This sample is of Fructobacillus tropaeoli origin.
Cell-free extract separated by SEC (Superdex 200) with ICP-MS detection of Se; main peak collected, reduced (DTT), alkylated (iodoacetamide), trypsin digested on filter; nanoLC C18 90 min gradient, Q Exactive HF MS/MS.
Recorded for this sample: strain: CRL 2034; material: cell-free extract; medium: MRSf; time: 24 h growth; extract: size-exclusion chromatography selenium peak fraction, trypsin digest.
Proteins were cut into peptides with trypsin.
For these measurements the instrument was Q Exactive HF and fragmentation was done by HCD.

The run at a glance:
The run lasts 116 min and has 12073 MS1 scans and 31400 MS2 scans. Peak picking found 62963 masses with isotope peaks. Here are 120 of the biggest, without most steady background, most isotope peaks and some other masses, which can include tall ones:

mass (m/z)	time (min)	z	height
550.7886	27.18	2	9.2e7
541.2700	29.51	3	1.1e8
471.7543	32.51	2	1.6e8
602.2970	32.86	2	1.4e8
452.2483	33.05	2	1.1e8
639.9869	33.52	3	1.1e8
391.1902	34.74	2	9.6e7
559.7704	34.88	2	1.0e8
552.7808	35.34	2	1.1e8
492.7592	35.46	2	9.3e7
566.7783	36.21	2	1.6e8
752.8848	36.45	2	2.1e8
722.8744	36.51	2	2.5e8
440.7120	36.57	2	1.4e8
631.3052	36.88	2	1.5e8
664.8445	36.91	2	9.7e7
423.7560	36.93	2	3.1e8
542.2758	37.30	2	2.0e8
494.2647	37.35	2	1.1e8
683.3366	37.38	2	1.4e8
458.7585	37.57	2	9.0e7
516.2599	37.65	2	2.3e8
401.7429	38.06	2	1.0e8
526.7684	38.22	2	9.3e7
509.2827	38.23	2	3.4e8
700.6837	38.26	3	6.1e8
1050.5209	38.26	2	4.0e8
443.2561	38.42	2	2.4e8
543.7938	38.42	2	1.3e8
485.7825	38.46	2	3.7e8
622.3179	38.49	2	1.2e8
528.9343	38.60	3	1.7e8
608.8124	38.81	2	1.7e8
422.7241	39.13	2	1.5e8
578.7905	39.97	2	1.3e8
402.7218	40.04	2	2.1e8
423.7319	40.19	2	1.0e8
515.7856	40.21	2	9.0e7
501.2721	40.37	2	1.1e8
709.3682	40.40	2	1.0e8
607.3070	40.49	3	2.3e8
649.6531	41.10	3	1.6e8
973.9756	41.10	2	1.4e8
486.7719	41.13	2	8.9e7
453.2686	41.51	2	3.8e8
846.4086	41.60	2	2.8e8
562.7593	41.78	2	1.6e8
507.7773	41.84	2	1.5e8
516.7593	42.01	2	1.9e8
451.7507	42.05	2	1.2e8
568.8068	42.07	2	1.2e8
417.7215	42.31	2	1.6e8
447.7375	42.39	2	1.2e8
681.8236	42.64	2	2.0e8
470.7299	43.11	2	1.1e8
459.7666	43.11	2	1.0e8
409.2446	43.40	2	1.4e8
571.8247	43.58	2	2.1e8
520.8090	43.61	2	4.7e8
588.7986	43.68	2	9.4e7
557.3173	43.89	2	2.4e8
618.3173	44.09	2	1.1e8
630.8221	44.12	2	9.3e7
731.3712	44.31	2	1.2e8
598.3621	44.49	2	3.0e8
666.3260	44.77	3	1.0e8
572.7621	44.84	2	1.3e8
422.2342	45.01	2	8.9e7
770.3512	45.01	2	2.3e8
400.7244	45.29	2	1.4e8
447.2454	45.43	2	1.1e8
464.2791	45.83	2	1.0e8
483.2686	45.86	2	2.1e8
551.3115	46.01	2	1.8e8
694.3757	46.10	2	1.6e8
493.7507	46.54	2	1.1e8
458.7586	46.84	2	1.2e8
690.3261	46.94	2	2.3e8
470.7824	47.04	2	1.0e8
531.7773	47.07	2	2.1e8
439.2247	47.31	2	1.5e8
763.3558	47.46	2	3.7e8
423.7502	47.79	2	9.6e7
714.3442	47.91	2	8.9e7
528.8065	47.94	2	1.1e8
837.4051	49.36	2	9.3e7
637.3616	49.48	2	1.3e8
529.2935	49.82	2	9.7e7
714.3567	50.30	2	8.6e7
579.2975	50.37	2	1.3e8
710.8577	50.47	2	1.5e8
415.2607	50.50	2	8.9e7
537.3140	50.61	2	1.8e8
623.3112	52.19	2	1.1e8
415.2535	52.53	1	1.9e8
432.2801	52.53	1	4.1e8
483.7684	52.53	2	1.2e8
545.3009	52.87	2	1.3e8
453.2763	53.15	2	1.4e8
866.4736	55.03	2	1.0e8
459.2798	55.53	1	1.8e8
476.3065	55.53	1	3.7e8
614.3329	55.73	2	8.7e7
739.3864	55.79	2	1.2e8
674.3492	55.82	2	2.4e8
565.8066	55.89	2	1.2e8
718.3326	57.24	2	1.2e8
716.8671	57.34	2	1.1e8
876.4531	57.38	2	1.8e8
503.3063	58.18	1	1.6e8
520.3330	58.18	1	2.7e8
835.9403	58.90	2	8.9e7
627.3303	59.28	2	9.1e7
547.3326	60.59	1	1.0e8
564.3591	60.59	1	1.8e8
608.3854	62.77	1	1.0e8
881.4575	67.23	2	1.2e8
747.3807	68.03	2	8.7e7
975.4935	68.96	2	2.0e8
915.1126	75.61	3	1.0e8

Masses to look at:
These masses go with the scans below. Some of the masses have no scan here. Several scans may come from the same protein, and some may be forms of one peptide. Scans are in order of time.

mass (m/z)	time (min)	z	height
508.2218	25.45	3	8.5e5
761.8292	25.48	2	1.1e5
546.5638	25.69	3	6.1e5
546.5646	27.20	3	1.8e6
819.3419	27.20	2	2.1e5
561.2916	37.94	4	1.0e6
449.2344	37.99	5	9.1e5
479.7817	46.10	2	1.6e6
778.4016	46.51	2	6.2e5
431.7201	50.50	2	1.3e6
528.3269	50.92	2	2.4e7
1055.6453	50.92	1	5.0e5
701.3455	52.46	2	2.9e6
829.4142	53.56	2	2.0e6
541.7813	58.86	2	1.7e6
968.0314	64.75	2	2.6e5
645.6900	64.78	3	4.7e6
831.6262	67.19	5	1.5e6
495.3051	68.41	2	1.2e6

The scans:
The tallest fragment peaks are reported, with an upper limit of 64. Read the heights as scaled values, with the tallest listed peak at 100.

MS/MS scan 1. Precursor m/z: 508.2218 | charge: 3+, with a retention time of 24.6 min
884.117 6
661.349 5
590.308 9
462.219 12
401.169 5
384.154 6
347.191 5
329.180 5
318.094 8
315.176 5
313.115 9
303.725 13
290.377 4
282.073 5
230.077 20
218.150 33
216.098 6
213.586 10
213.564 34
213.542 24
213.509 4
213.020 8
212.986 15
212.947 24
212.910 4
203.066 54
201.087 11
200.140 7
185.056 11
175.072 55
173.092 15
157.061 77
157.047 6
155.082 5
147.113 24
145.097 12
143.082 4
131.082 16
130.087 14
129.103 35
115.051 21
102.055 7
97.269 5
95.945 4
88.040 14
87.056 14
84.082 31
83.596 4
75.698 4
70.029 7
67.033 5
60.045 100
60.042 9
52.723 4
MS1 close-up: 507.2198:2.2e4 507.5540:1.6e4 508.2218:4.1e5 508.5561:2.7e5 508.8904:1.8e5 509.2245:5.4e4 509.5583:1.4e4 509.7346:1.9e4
Match: SDDNTAEEAKDEAK
Confidence in the match: 99%
From: Preprotein translocase, YajC subunit (yajC, A0A3F3HFG4)
Annotation:
ion	m/z
y1	147.113
y2	218.150
y3	347.191
y4	462.219
y5	590.308
y6	661.349
b2	203.066
b3	318.094
y1-H2O	129.103
y1-NH3	130.087
y2-H2O	200.140
y3-H2O	329.180
b2-H2O	185.056
a1	60.045
a2	175.072
int AEEA	401.169
imm. K-NH3	84.082
imm. N	87.056
imm. D	88.040
imm. E	102.055

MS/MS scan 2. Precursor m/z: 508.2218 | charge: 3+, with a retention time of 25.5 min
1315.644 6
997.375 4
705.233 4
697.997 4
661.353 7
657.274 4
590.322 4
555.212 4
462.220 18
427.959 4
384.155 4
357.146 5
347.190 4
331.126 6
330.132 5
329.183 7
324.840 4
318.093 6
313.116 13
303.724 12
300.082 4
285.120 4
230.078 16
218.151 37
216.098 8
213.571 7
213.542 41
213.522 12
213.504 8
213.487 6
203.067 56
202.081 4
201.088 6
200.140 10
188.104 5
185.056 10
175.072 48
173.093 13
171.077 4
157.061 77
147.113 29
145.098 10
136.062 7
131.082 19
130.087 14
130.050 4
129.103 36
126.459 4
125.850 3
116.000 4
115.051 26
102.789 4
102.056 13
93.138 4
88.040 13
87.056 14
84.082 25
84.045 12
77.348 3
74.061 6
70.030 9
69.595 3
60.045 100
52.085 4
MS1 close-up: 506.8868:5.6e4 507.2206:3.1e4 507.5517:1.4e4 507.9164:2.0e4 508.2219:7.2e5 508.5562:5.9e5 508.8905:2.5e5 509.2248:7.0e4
The same precursor as scan 1. The peaks in common include that scan's b2, b3, y1, y2, y3, y4, y5 and y6.
Match: SDDNTAEEAKDEAK
Confidence in the match: 99%
From: Preprotein translocase, YajC subunit (yajC, A0A3F3HFG4)
Annotation:
ion	m/z
y1	147.113
y1(2+)	74.061
y2	218.151
y3	347.190
y4	462.220
y5	590.322
y6	661.353
b2	203.067
b3	318.093
y1-H2O	129.103
y1-NH3	130.087
y2-H2O	200.140
y3-H2O	329.183
b2-H2O	185.056
b3-H2O	300.082
a1	60.045
a2	175.072
int TA-CO	145.098
int TA	173.093
int NT-CO	188.104
int AE	201.088
int DN-CO	202.081
int NT	216.098
int DN	230.078
int DNT-H2O	313.116
int AEE	330.132
int DNT	331.126
imm. E-H2O	84.045
imm. K-NH3	84.082
imm. N	87.056
imm. D	88.040
imm. E	102.056

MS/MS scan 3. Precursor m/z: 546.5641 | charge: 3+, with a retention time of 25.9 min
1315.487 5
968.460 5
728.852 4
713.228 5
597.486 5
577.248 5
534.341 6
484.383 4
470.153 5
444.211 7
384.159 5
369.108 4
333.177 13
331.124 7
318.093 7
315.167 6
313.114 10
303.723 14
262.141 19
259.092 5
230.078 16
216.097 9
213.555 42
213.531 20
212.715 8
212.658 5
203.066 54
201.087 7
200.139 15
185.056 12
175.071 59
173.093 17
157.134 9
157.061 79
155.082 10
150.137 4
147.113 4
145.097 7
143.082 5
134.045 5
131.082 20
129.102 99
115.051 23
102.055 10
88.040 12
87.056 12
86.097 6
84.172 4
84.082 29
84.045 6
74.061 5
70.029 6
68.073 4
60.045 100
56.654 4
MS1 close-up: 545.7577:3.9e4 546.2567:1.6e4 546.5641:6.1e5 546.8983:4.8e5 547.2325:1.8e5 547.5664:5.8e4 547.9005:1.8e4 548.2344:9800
Relative to scan 1, this peptide measures about 115.03 Da heavier. Recurring here: scan 1's b2 and b3. Shifted by that mass: that scan's y1 to 262.141 (y2 here), y2 to 333.177 (y3 here), y4 to 577.248 (y5 here).
Match: SDDNTAEEAKDEAKD
Confidence in the match: 90%
From: Preprotein translocase, YajC subunit (yajC, A0A3F3HFG4)
Annotation:
ion	m/z
y1	134.045
y2	262.141
y3	333.177
y5	577.248
b2	203.066
b3	318.093
y3-H2O	315.167
y4-H2O	444.211
b2-H2O	185.056
a1	60.045
a2	175.071
int DNT-H2O	313.114
int DNT	331.124
imm. T	74.061
imm. E-H2O	84.045
imm. K-NH3	84.082
imm. N	87.056
imm. D	88.040
imm. E	102.055

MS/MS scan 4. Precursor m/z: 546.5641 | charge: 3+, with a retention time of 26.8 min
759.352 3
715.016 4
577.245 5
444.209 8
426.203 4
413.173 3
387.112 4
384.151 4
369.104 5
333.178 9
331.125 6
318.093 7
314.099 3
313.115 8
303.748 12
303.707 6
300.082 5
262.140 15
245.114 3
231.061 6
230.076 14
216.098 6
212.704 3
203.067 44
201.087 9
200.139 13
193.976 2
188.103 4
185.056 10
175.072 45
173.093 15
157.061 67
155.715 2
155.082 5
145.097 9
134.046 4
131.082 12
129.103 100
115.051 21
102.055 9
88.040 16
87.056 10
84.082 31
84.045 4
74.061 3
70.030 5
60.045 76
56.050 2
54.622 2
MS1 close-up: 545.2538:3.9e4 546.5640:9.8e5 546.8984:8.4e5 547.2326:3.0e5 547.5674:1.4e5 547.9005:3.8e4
Same precursor as scan 3. The peaks in common include that scan's b2, b3, y1, y2, y3 and y5.
Match: SDDNTAEEAKDEAKD
Confidence in the match: 90%
From: Preprotein translocase, YajC subunit (yajC, A0A3F3HFG4)
Annotation:
ion	m/z
y1	134.046
y2	262.140
y3	333.178
y5	577.245
b2	203.067
b3	318.093
y2-NH3	245.114
y4-H2O	444.209
y7-NH3	759.352
b2-H2O	185.056
b3-H2O	300.082
a1	60.045
a2	175.072
int DNT-H2O	313.115
int DNT	331.125
imm. T	74.061
imm. E-H2O	84.045
imm. K-NH3	84.082
imm. N	87.056
imm. D	88.040
imm. E	102.055

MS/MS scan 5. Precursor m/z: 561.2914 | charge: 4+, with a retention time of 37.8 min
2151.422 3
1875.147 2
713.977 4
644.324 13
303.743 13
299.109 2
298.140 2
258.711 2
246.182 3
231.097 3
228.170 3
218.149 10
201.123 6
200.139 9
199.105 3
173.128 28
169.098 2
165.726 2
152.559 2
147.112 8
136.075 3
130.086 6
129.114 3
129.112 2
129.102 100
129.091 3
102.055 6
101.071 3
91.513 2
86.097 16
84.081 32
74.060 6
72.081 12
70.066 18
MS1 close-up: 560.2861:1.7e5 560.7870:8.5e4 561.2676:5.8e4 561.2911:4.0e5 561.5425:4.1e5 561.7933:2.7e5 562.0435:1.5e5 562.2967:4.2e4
Match: TVKPEEEAKTEEVKPAEEAK
Confidence in the match: 60%
From: Preprotein translocase, YajC subunit (yajC, A0A3F3HFG4), if the peptide is right
Annotation:
ion	m/z
y1	147.112
y1(2+)	74.060
y2	218.149
y6	644.324
b2	201.123
y1-H2O	129.102
y1-NH3	130.086
y2-H2O	200.139
a2	173.128
int PAE	298.140
imm. P	70.066
imm. V	72.081
imm. K-NH3	84.081
imm. E	102.055

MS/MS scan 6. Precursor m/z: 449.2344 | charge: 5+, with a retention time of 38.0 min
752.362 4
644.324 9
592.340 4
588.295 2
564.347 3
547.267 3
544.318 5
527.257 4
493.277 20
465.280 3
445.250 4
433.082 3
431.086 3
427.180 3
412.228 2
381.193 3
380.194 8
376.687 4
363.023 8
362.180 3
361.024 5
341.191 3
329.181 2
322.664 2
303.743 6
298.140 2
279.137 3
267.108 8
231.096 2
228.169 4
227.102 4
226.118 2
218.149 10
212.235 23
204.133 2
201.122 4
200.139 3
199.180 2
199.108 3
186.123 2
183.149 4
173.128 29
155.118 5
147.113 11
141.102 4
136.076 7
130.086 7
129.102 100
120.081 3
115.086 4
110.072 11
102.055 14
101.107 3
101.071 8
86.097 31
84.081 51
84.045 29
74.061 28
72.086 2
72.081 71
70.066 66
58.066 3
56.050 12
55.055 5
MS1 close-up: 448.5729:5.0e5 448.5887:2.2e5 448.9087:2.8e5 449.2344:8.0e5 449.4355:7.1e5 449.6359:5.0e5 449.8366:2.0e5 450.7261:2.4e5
Match: TVKPEEEAKTEEVKPAEEAK
Confidence in the match: 80%
From: Preprotein translocase, YajC subunit (yajC, A0A3F3HFG4), if the peptide is right
Annotation:
ion	m/z
y1	147.113
y1(2+)	74.061
y2	218.149
y5	547.267
y6	644.324
y6(2+)	322.664
b2	201.122
y1-H2O	129.102
y1-NH3	130.086
y2-H2O	200.139
y3-H2O	329.181
a2	173.128
int PAE	298.140
int PAEE	427.180
imm. P	70.066
imm. V	72.081
imm. E-H2O	84.045
imm. K-NH3	84.081
imm. K	101.107
imm. E	102.055

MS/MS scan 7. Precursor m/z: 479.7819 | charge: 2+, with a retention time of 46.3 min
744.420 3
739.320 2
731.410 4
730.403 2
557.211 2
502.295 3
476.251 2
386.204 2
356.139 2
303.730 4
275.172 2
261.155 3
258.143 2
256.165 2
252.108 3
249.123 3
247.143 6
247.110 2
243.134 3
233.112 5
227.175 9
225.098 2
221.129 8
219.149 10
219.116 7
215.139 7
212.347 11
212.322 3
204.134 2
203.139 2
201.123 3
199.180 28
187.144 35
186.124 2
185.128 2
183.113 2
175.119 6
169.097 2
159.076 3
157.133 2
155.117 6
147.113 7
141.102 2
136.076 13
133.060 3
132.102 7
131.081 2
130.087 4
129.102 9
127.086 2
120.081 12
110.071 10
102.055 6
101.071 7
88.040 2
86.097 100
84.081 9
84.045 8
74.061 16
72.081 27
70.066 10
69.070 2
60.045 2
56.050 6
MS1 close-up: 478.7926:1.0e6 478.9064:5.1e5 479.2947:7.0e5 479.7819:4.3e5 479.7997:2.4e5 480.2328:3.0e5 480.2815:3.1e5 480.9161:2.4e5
Match: TILELQNK
Confidence in the match: 98%
From: Carbamoyl phosphate synthase small chain (carA, A0A3F3HE28)
Annotation:
ion	m/z
y1	147.113
y2	261.155
y4	502.295
y6	744.420
b2	215.139
y1-H2O	129.102
y1-NH3	130.087
a1	74.061
a2	187.144
imm. E-H2O	84.045
imm. K-NH3	84.081
imm. L/I	86.097
imm. Q	101.071
imm. E	102.055

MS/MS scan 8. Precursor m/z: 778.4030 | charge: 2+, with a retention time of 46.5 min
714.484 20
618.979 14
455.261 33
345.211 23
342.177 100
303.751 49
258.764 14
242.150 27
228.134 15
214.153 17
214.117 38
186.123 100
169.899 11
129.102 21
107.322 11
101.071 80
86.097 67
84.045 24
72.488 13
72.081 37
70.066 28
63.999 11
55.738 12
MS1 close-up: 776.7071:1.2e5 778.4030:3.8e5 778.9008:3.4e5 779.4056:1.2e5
Match: NVQLIDPSTNEPTK
Confidence in the match: 55%
From: Large ribosomal subunit protein uL24 (rplX, A0A3F3H012), if the peptide is right
Annotation:
ion	m/z
y3	345.211
b2	214.117
b3	342.177
b4	455.261
y1-H2O	129.102
a2	186.123
int QL-CO	214.153
int VQ	228.134
int QL	242.150
imm. P	70.066
imm. V	72.081
imm. E-H2O	84.045
imm. L/I	86.097
imm. Q	101.071

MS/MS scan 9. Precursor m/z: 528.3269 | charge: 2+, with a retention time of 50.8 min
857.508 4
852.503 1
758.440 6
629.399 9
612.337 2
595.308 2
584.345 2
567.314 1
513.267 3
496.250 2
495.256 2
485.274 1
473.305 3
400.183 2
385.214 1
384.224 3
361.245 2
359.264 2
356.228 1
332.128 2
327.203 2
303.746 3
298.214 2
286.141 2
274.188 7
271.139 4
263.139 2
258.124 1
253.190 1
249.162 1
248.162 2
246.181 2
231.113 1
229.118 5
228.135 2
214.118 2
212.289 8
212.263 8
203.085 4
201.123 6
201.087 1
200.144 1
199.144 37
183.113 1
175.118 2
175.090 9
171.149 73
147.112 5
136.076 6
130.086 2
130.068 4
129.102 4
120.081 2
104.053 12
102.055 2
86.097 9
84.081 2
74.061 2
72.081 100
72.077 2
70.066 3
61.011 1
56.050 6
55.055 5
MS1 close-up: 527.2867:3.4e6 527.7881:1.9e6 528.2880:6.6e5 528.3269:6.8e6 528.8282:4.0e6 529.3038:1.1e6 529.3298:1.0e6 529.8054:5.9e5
Match: VVVEGVNLVK
Confidence in the match: 99%
From: Large ribosomal subunit protein uL24 (rplX, A0A3F3H012)
Annotation:
ion	m/z
y1	147.112
y2	246.181
y3	359.264
y4	473.305
y6	629.399
y7	758.440
y8	857.508
b2	199.144
b3	298.214
y1-H2O	129.102
y1-NH3	130.086
a2	171.149
int VE-CO	201.123
int VN	214.118
int NL	228.135
int VE	229.118
int GVN	271.139
int VEG	286.141
int VNL	327.203
int GVNL	384.224
int EGVN	400.183
imm. V	72.081
imm. K-NH3	84.081
imm. L/I	86.097
imm. E	102.055

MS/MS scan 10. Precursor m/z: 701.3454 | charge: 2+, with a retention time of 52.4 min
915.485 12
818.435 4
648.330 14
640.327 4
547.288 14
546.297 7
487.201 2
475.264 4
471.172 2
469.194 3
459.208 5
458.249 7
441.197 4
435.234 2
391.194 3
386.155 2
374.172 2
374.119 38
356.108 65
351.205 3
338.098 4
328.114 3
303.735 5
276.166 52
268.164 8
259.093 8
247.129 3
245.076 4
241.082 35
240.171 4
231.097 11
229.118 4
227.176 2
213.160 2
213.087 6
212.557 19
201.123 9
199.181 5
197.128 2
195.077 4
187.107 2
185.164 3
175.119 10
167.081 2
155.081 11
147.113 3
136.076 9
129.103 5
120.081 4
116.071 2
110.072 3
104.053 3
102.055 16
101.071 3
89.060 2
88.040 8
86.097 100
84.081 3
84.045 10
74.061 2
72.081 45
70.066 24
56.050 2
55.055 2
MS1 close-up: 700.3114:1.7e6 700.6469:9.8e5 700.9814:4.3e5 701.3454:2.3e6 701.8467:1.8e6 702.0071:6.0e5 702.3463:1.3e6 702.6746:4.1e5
Match: EEDLPGLTGVDTR
Confidence in the match: 99%
From: Carbamoyl phosphate synthase small chain (carA, A0A3F3HE28)
Annotation:
ion	m/z
y1	175.119
y2	276.166
y3	391.194
y5	547.288
y6	648.330
y8	818.435
y9	915.485
y9(2+)	458.249
b2	259.093
b3	374.119
b4	487.201
y3-NH3	374.172
b2-H2O	241.082
b3-H2O	356.108
b4-H2O	469.194
a1	102.055
a2	231.097
a4	459.208
int PG	155.081
int DL-CO	201.123
int DL	229.118
int ED	245.076
int LPG	268.164
imm. P	70.066
imm. V	72.081
imm. T	74.061
imm. E-H2O	84.045
imm. L/I	86.097
imm. D	88.040

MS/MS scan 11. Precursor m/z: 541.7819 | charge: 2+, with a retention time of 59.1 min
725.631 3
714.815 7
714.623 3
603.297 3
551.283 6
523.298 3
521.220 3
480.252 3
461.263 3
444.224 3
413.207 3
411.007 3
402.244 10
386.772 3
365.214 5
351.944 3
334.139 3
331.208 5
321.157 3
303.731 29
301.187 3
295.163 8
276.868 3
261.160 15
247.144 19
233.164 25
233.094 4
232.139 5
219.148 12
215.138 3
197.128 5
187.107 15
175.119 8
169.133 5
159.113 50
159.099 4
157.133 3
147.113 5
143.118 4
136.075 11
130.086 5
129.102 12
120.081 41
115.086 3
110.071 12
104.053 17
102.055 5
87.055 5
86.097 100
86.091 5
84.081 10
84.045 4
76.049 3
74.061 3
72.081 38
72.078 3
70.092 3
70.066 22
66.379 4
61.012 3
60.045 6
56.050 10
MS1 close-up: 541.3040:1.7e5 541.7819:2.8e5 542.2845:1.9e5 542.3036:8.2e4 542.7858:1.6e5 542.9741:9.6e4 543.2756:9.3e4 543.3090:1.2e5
Match: SVMTLADFAK
Confidence in the match: 95%
From: Carbamoyl phosphate synthase small chain (carA, A0A3F3HE28)
Annotation:
ion	m/z
y1	147.113
y3	365.214
y4	480.252
y5	551.283
b2	187.107
y1-H2O	129.102
y1-NH3	130.086
a1	60.045
a2	159.113
int TL-H2O	197.128
int TL	215.138
int MT	233.094
int ADF	334.139
imm. V	72.081
imm. T	74.061
imm. K-NH3	84.081
imm. L/I	86.097
imm. M	104.053
imm. F	120.081

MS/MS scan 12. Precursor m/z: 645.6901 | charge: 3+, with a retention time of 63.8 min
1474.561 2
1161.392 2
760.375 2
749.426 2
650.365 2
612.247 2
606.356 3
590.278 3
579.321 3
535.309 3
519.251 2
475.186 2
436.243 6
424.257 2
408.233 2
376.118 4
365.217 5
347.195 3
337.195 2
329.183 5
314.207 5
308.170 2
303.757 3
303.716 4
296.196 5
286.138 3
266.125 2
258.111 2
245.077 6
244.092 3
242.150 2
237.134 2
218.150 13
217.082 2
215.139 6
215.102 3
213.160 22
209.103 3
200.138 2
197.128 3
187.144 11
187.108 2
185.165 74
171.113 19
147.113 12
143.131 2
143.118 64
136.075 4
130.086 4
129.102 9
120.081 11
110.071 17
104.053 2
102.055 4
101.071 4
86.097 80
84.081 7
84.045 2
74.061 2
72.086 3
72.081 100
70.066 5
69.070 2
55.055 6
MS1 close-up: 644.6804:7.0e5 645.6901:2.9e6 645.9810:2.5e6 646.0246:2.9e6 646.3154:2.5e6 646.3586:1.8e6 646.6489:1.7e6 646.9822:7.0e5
Match: VITIGGLHAVVDAVNEEAK
Confidence in the match: 90%
From: Preprotein translocase, YajC subunit (yajC, A0A3F3HFG4)
Annotation:
ion	m/z
y1	147.113
y1(2+)	74.061
y2	218.150
y3	347.195
y5	590.278
y7	760.375
b2	213.160
b3	314.207
y1-H2O	129.102
y1-NH3	130.086
y2-H2O	200.138
y3-H2O	329.183
b3-H2O	296.196
a2	185.165
int IG-CO	143.118
int IG	171.113
int VD-CO	187.108
int IT-CO	187.144
int IT-H2O	197.128
int HA	209.103
int VD	215.102
int IT	215.139
int NE	244.092
int VDA	286.138
int GLH	308.170
imm. V	72.081
imm. E-H2O	84.045
imm. K-NH3	84.081
imm. L/I	86.097
imm. E	102.055
imm. H	110.071

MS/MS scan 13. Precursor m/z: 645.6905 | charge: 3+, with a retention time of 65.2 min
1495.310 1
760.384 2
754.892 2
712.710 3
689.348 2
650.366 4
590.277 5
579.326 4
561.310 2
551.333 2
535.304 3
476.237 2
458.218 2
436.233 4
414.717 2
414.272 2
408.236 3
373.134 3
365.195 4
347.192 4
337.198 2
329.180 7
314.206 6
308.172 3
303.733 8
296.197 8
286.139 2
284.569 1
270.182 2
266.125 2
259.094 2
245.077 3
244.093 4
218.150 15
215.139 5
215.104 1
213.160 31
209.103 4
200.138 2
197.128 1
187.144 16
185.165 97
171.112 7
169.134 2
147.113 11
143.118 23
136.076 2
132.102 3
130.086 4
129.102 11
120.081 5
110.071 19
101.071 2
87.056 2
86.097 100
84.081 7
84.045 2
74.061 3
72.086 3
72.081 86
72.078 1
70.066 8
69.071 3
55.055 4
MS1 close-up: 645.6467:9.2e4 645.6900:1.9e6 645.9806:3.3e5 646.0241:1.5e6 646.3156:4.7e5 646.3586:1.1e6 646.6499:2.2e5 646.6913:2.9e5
The same precursor as scan 12. Recurring here: that scan's b2, b3, y1, y1(2+), y2, y3, y5 and y7.
Match: VITIGGLHAVVDAVNEEAK
Confidence in the match: 99%
From: Preprotein translocase, YajC subunit (yajC, A0A3F3HFG4)
Annotation:
ion	m/z
y1	147.113
y1(2+)	74.061
y2	218.150
y3	347.192
y4	476.237
y5	590.277
y6	689.348
y7	760.384
y15(2+)	754.892
b2	213.160
b3	314.206
y1-H2O	129.102
y1-NH3	130.086
y2-H2O	200.138
y3-H2O	329.180
y4-H2O	458.218
b3-H2O	296.197
a2	185.165
int IG-CO	143.118
int IG	171.112
int IT-CO	187.144
int IT-H2O	197.128
int HA	209.103
int VD	215.104
int IT	215.139
int NE	244.093
int EE	259.094
int AVV	270.182
int VDA	286.139
int GLH	308.172
int GGLH	365.195
int NEE	373.134
imm. V	72.081
imm. E-H2O	84.045
imm. K-NH3	84.081
imm. L/I	86.097
imm. N	87.056
imm. H	110.071

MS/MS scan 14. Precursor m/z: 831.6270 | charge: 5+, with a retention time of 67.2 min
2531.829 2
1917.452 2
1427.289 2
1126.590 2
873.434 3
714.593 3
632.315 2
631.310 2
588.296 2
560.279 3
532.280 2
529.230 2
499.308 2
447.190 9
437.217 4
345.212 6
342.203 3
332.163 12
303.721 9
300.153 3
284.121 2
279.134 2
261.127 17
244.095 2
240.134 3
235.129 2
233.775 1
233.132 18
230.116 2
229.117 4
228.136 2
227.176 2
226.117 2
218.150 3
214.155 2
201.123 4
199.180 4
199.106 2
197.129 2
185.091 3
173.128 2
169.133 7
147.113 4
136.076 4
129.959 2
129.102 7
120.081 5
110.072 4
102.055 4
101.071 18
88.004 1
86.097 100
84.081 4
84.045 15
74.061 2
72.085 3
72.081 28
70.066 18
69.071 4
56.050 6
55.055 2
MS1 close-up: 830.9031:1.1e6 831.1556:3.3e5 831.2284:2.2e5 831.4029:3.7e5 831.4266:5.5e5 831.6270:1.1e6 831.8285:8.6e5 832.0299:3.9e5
Match: KHQKPSNEYPQGGVIDIEAPIHASNVQLIDPSTNEPTK as its M+2 isotope
Confidence in the match: 55%
From: Large ribosomal subunit protein uL24 (rplX, A0A3F3H012), if the peptide is right
Annotation:
ion	m/z
y1	147.113
y1(2+)	74.061
y3	345.212
y5	588.296
y8	873.434
y8(2+)	437.217
y1-H2O	129.102
y4-NH3(2+)	229.117
int PS	185.091
int PT	199.106
int LI-CO	199.180
int PQ	226.117
int LI	227.176
int VQ	228.136
int NE	244.095
int IDI	342.203
imm. P	70.066
imm. V	72.081
imm. E-H2O	84.045
imm. K-NH3	84.081
imm. L/I	86.097
imm. Q	101.071
imm. E	102.055
imm. H	110.072
imm. Y	136.076

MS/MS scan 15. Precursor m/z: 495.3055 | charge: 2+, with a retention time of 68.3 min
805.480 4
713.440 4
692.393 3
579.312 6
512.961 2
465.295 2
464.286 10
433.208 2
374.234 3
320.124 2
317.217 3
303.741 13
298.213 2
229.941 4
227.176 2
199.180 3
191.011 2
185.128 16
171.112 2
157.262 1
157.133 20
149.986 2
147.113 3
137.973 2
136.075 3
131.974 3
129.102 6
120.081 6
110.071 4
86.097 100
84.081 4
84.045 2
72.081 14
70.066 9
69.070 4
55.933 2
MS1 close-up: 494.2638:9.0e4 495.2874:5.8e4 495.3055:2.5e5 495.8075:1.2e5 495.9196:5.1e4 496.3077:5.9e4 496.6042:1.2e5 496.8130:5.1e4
Match: IALLDFGLK
Confidence in the match: 99%
From: Carbamoyl phosphate synthase small chain (carA, A0A3F3HE28)
Annotation:
ion	m/z
y1	147.113
y3	317.217
y4	464.286
y5	579.312
y6	692.393
y7	805.480
b2	185.128
b3	298.213
y1-H2O	129.102
a2	157.133
int GL	171.112
int LL-CO	199.180
int LL	227.176
int DFG	320.124
int LDFG	433.208
imm. K-NH3	84.081
imm. L/I	86.097
imm. F	120.081

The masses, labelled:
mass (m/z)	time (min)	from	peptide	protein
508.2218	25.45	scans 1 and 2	SDDNTAEEAKDEAK	yajC
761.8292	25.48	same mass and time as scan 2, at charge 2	SDDNTAEEAKDEAK	yajC
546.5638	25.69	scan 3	SDDNTAEEAKDEAKD	yajC
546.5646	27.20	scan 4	SDDNTAEEAKDEAKD	yajC
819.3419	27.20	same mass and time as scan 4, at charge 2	SDDNTAEEAKDEAKD	yajC
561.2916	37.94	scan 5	TVKPEEEAKTEEVKPAEEAK (uncertain)	yajC, if the peptide is right
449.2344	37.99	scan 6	TVKPEEEAKTEEVKPAEEAK (uncertain)	yajC, if the peptide is right
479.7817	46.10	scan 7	TILELQNK	carA
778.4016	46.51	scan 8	NVQLIDPSTNEPTK (uncertain)	rplX, if the peptide is right
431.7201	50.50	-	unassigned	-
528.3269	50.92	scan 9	VVVEGVNLVK	rplX
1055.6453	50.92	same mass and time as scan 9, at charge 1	VVVEGVNLVK	rplX
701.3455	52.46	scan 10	EEDLPGLTGVDTR	carA
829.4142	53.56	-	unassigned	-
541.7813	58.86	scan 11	SVMTLADFAK	carA
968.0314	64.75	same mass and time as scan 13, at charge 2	VITIGGLHAVVDAVNEEAK	yajC
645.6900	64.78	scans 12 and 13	VITIGGLHAVVDAVNEEAK	yajC
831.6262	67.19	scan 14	KHQKPSNEYPQGGVIDIEAPIHASNVQLIDPSTNEPTK as its M+2 isotope (uncertain)	rplX, if the peptide is right
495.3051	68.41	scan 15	IALLDFGLK	carA

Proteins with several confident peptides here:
- Scans 1, 2, 3, 4, 12 and 13: 3 peptides of Preprotein translocase, YajC subunit (yajC, A0A3F3HFG4). These scans cover residues 42-60 and 100-114 of its 114 residues. Scans 5 and 6 may belong here too.
- Scans 7, 10, 11 and 15: 4 peptides of Carbamoyl phosphate synthase small chain (carA, A0A3F3HE28). These scans cover residues 94-116, 175-183 and 235-242 of its 361 residues.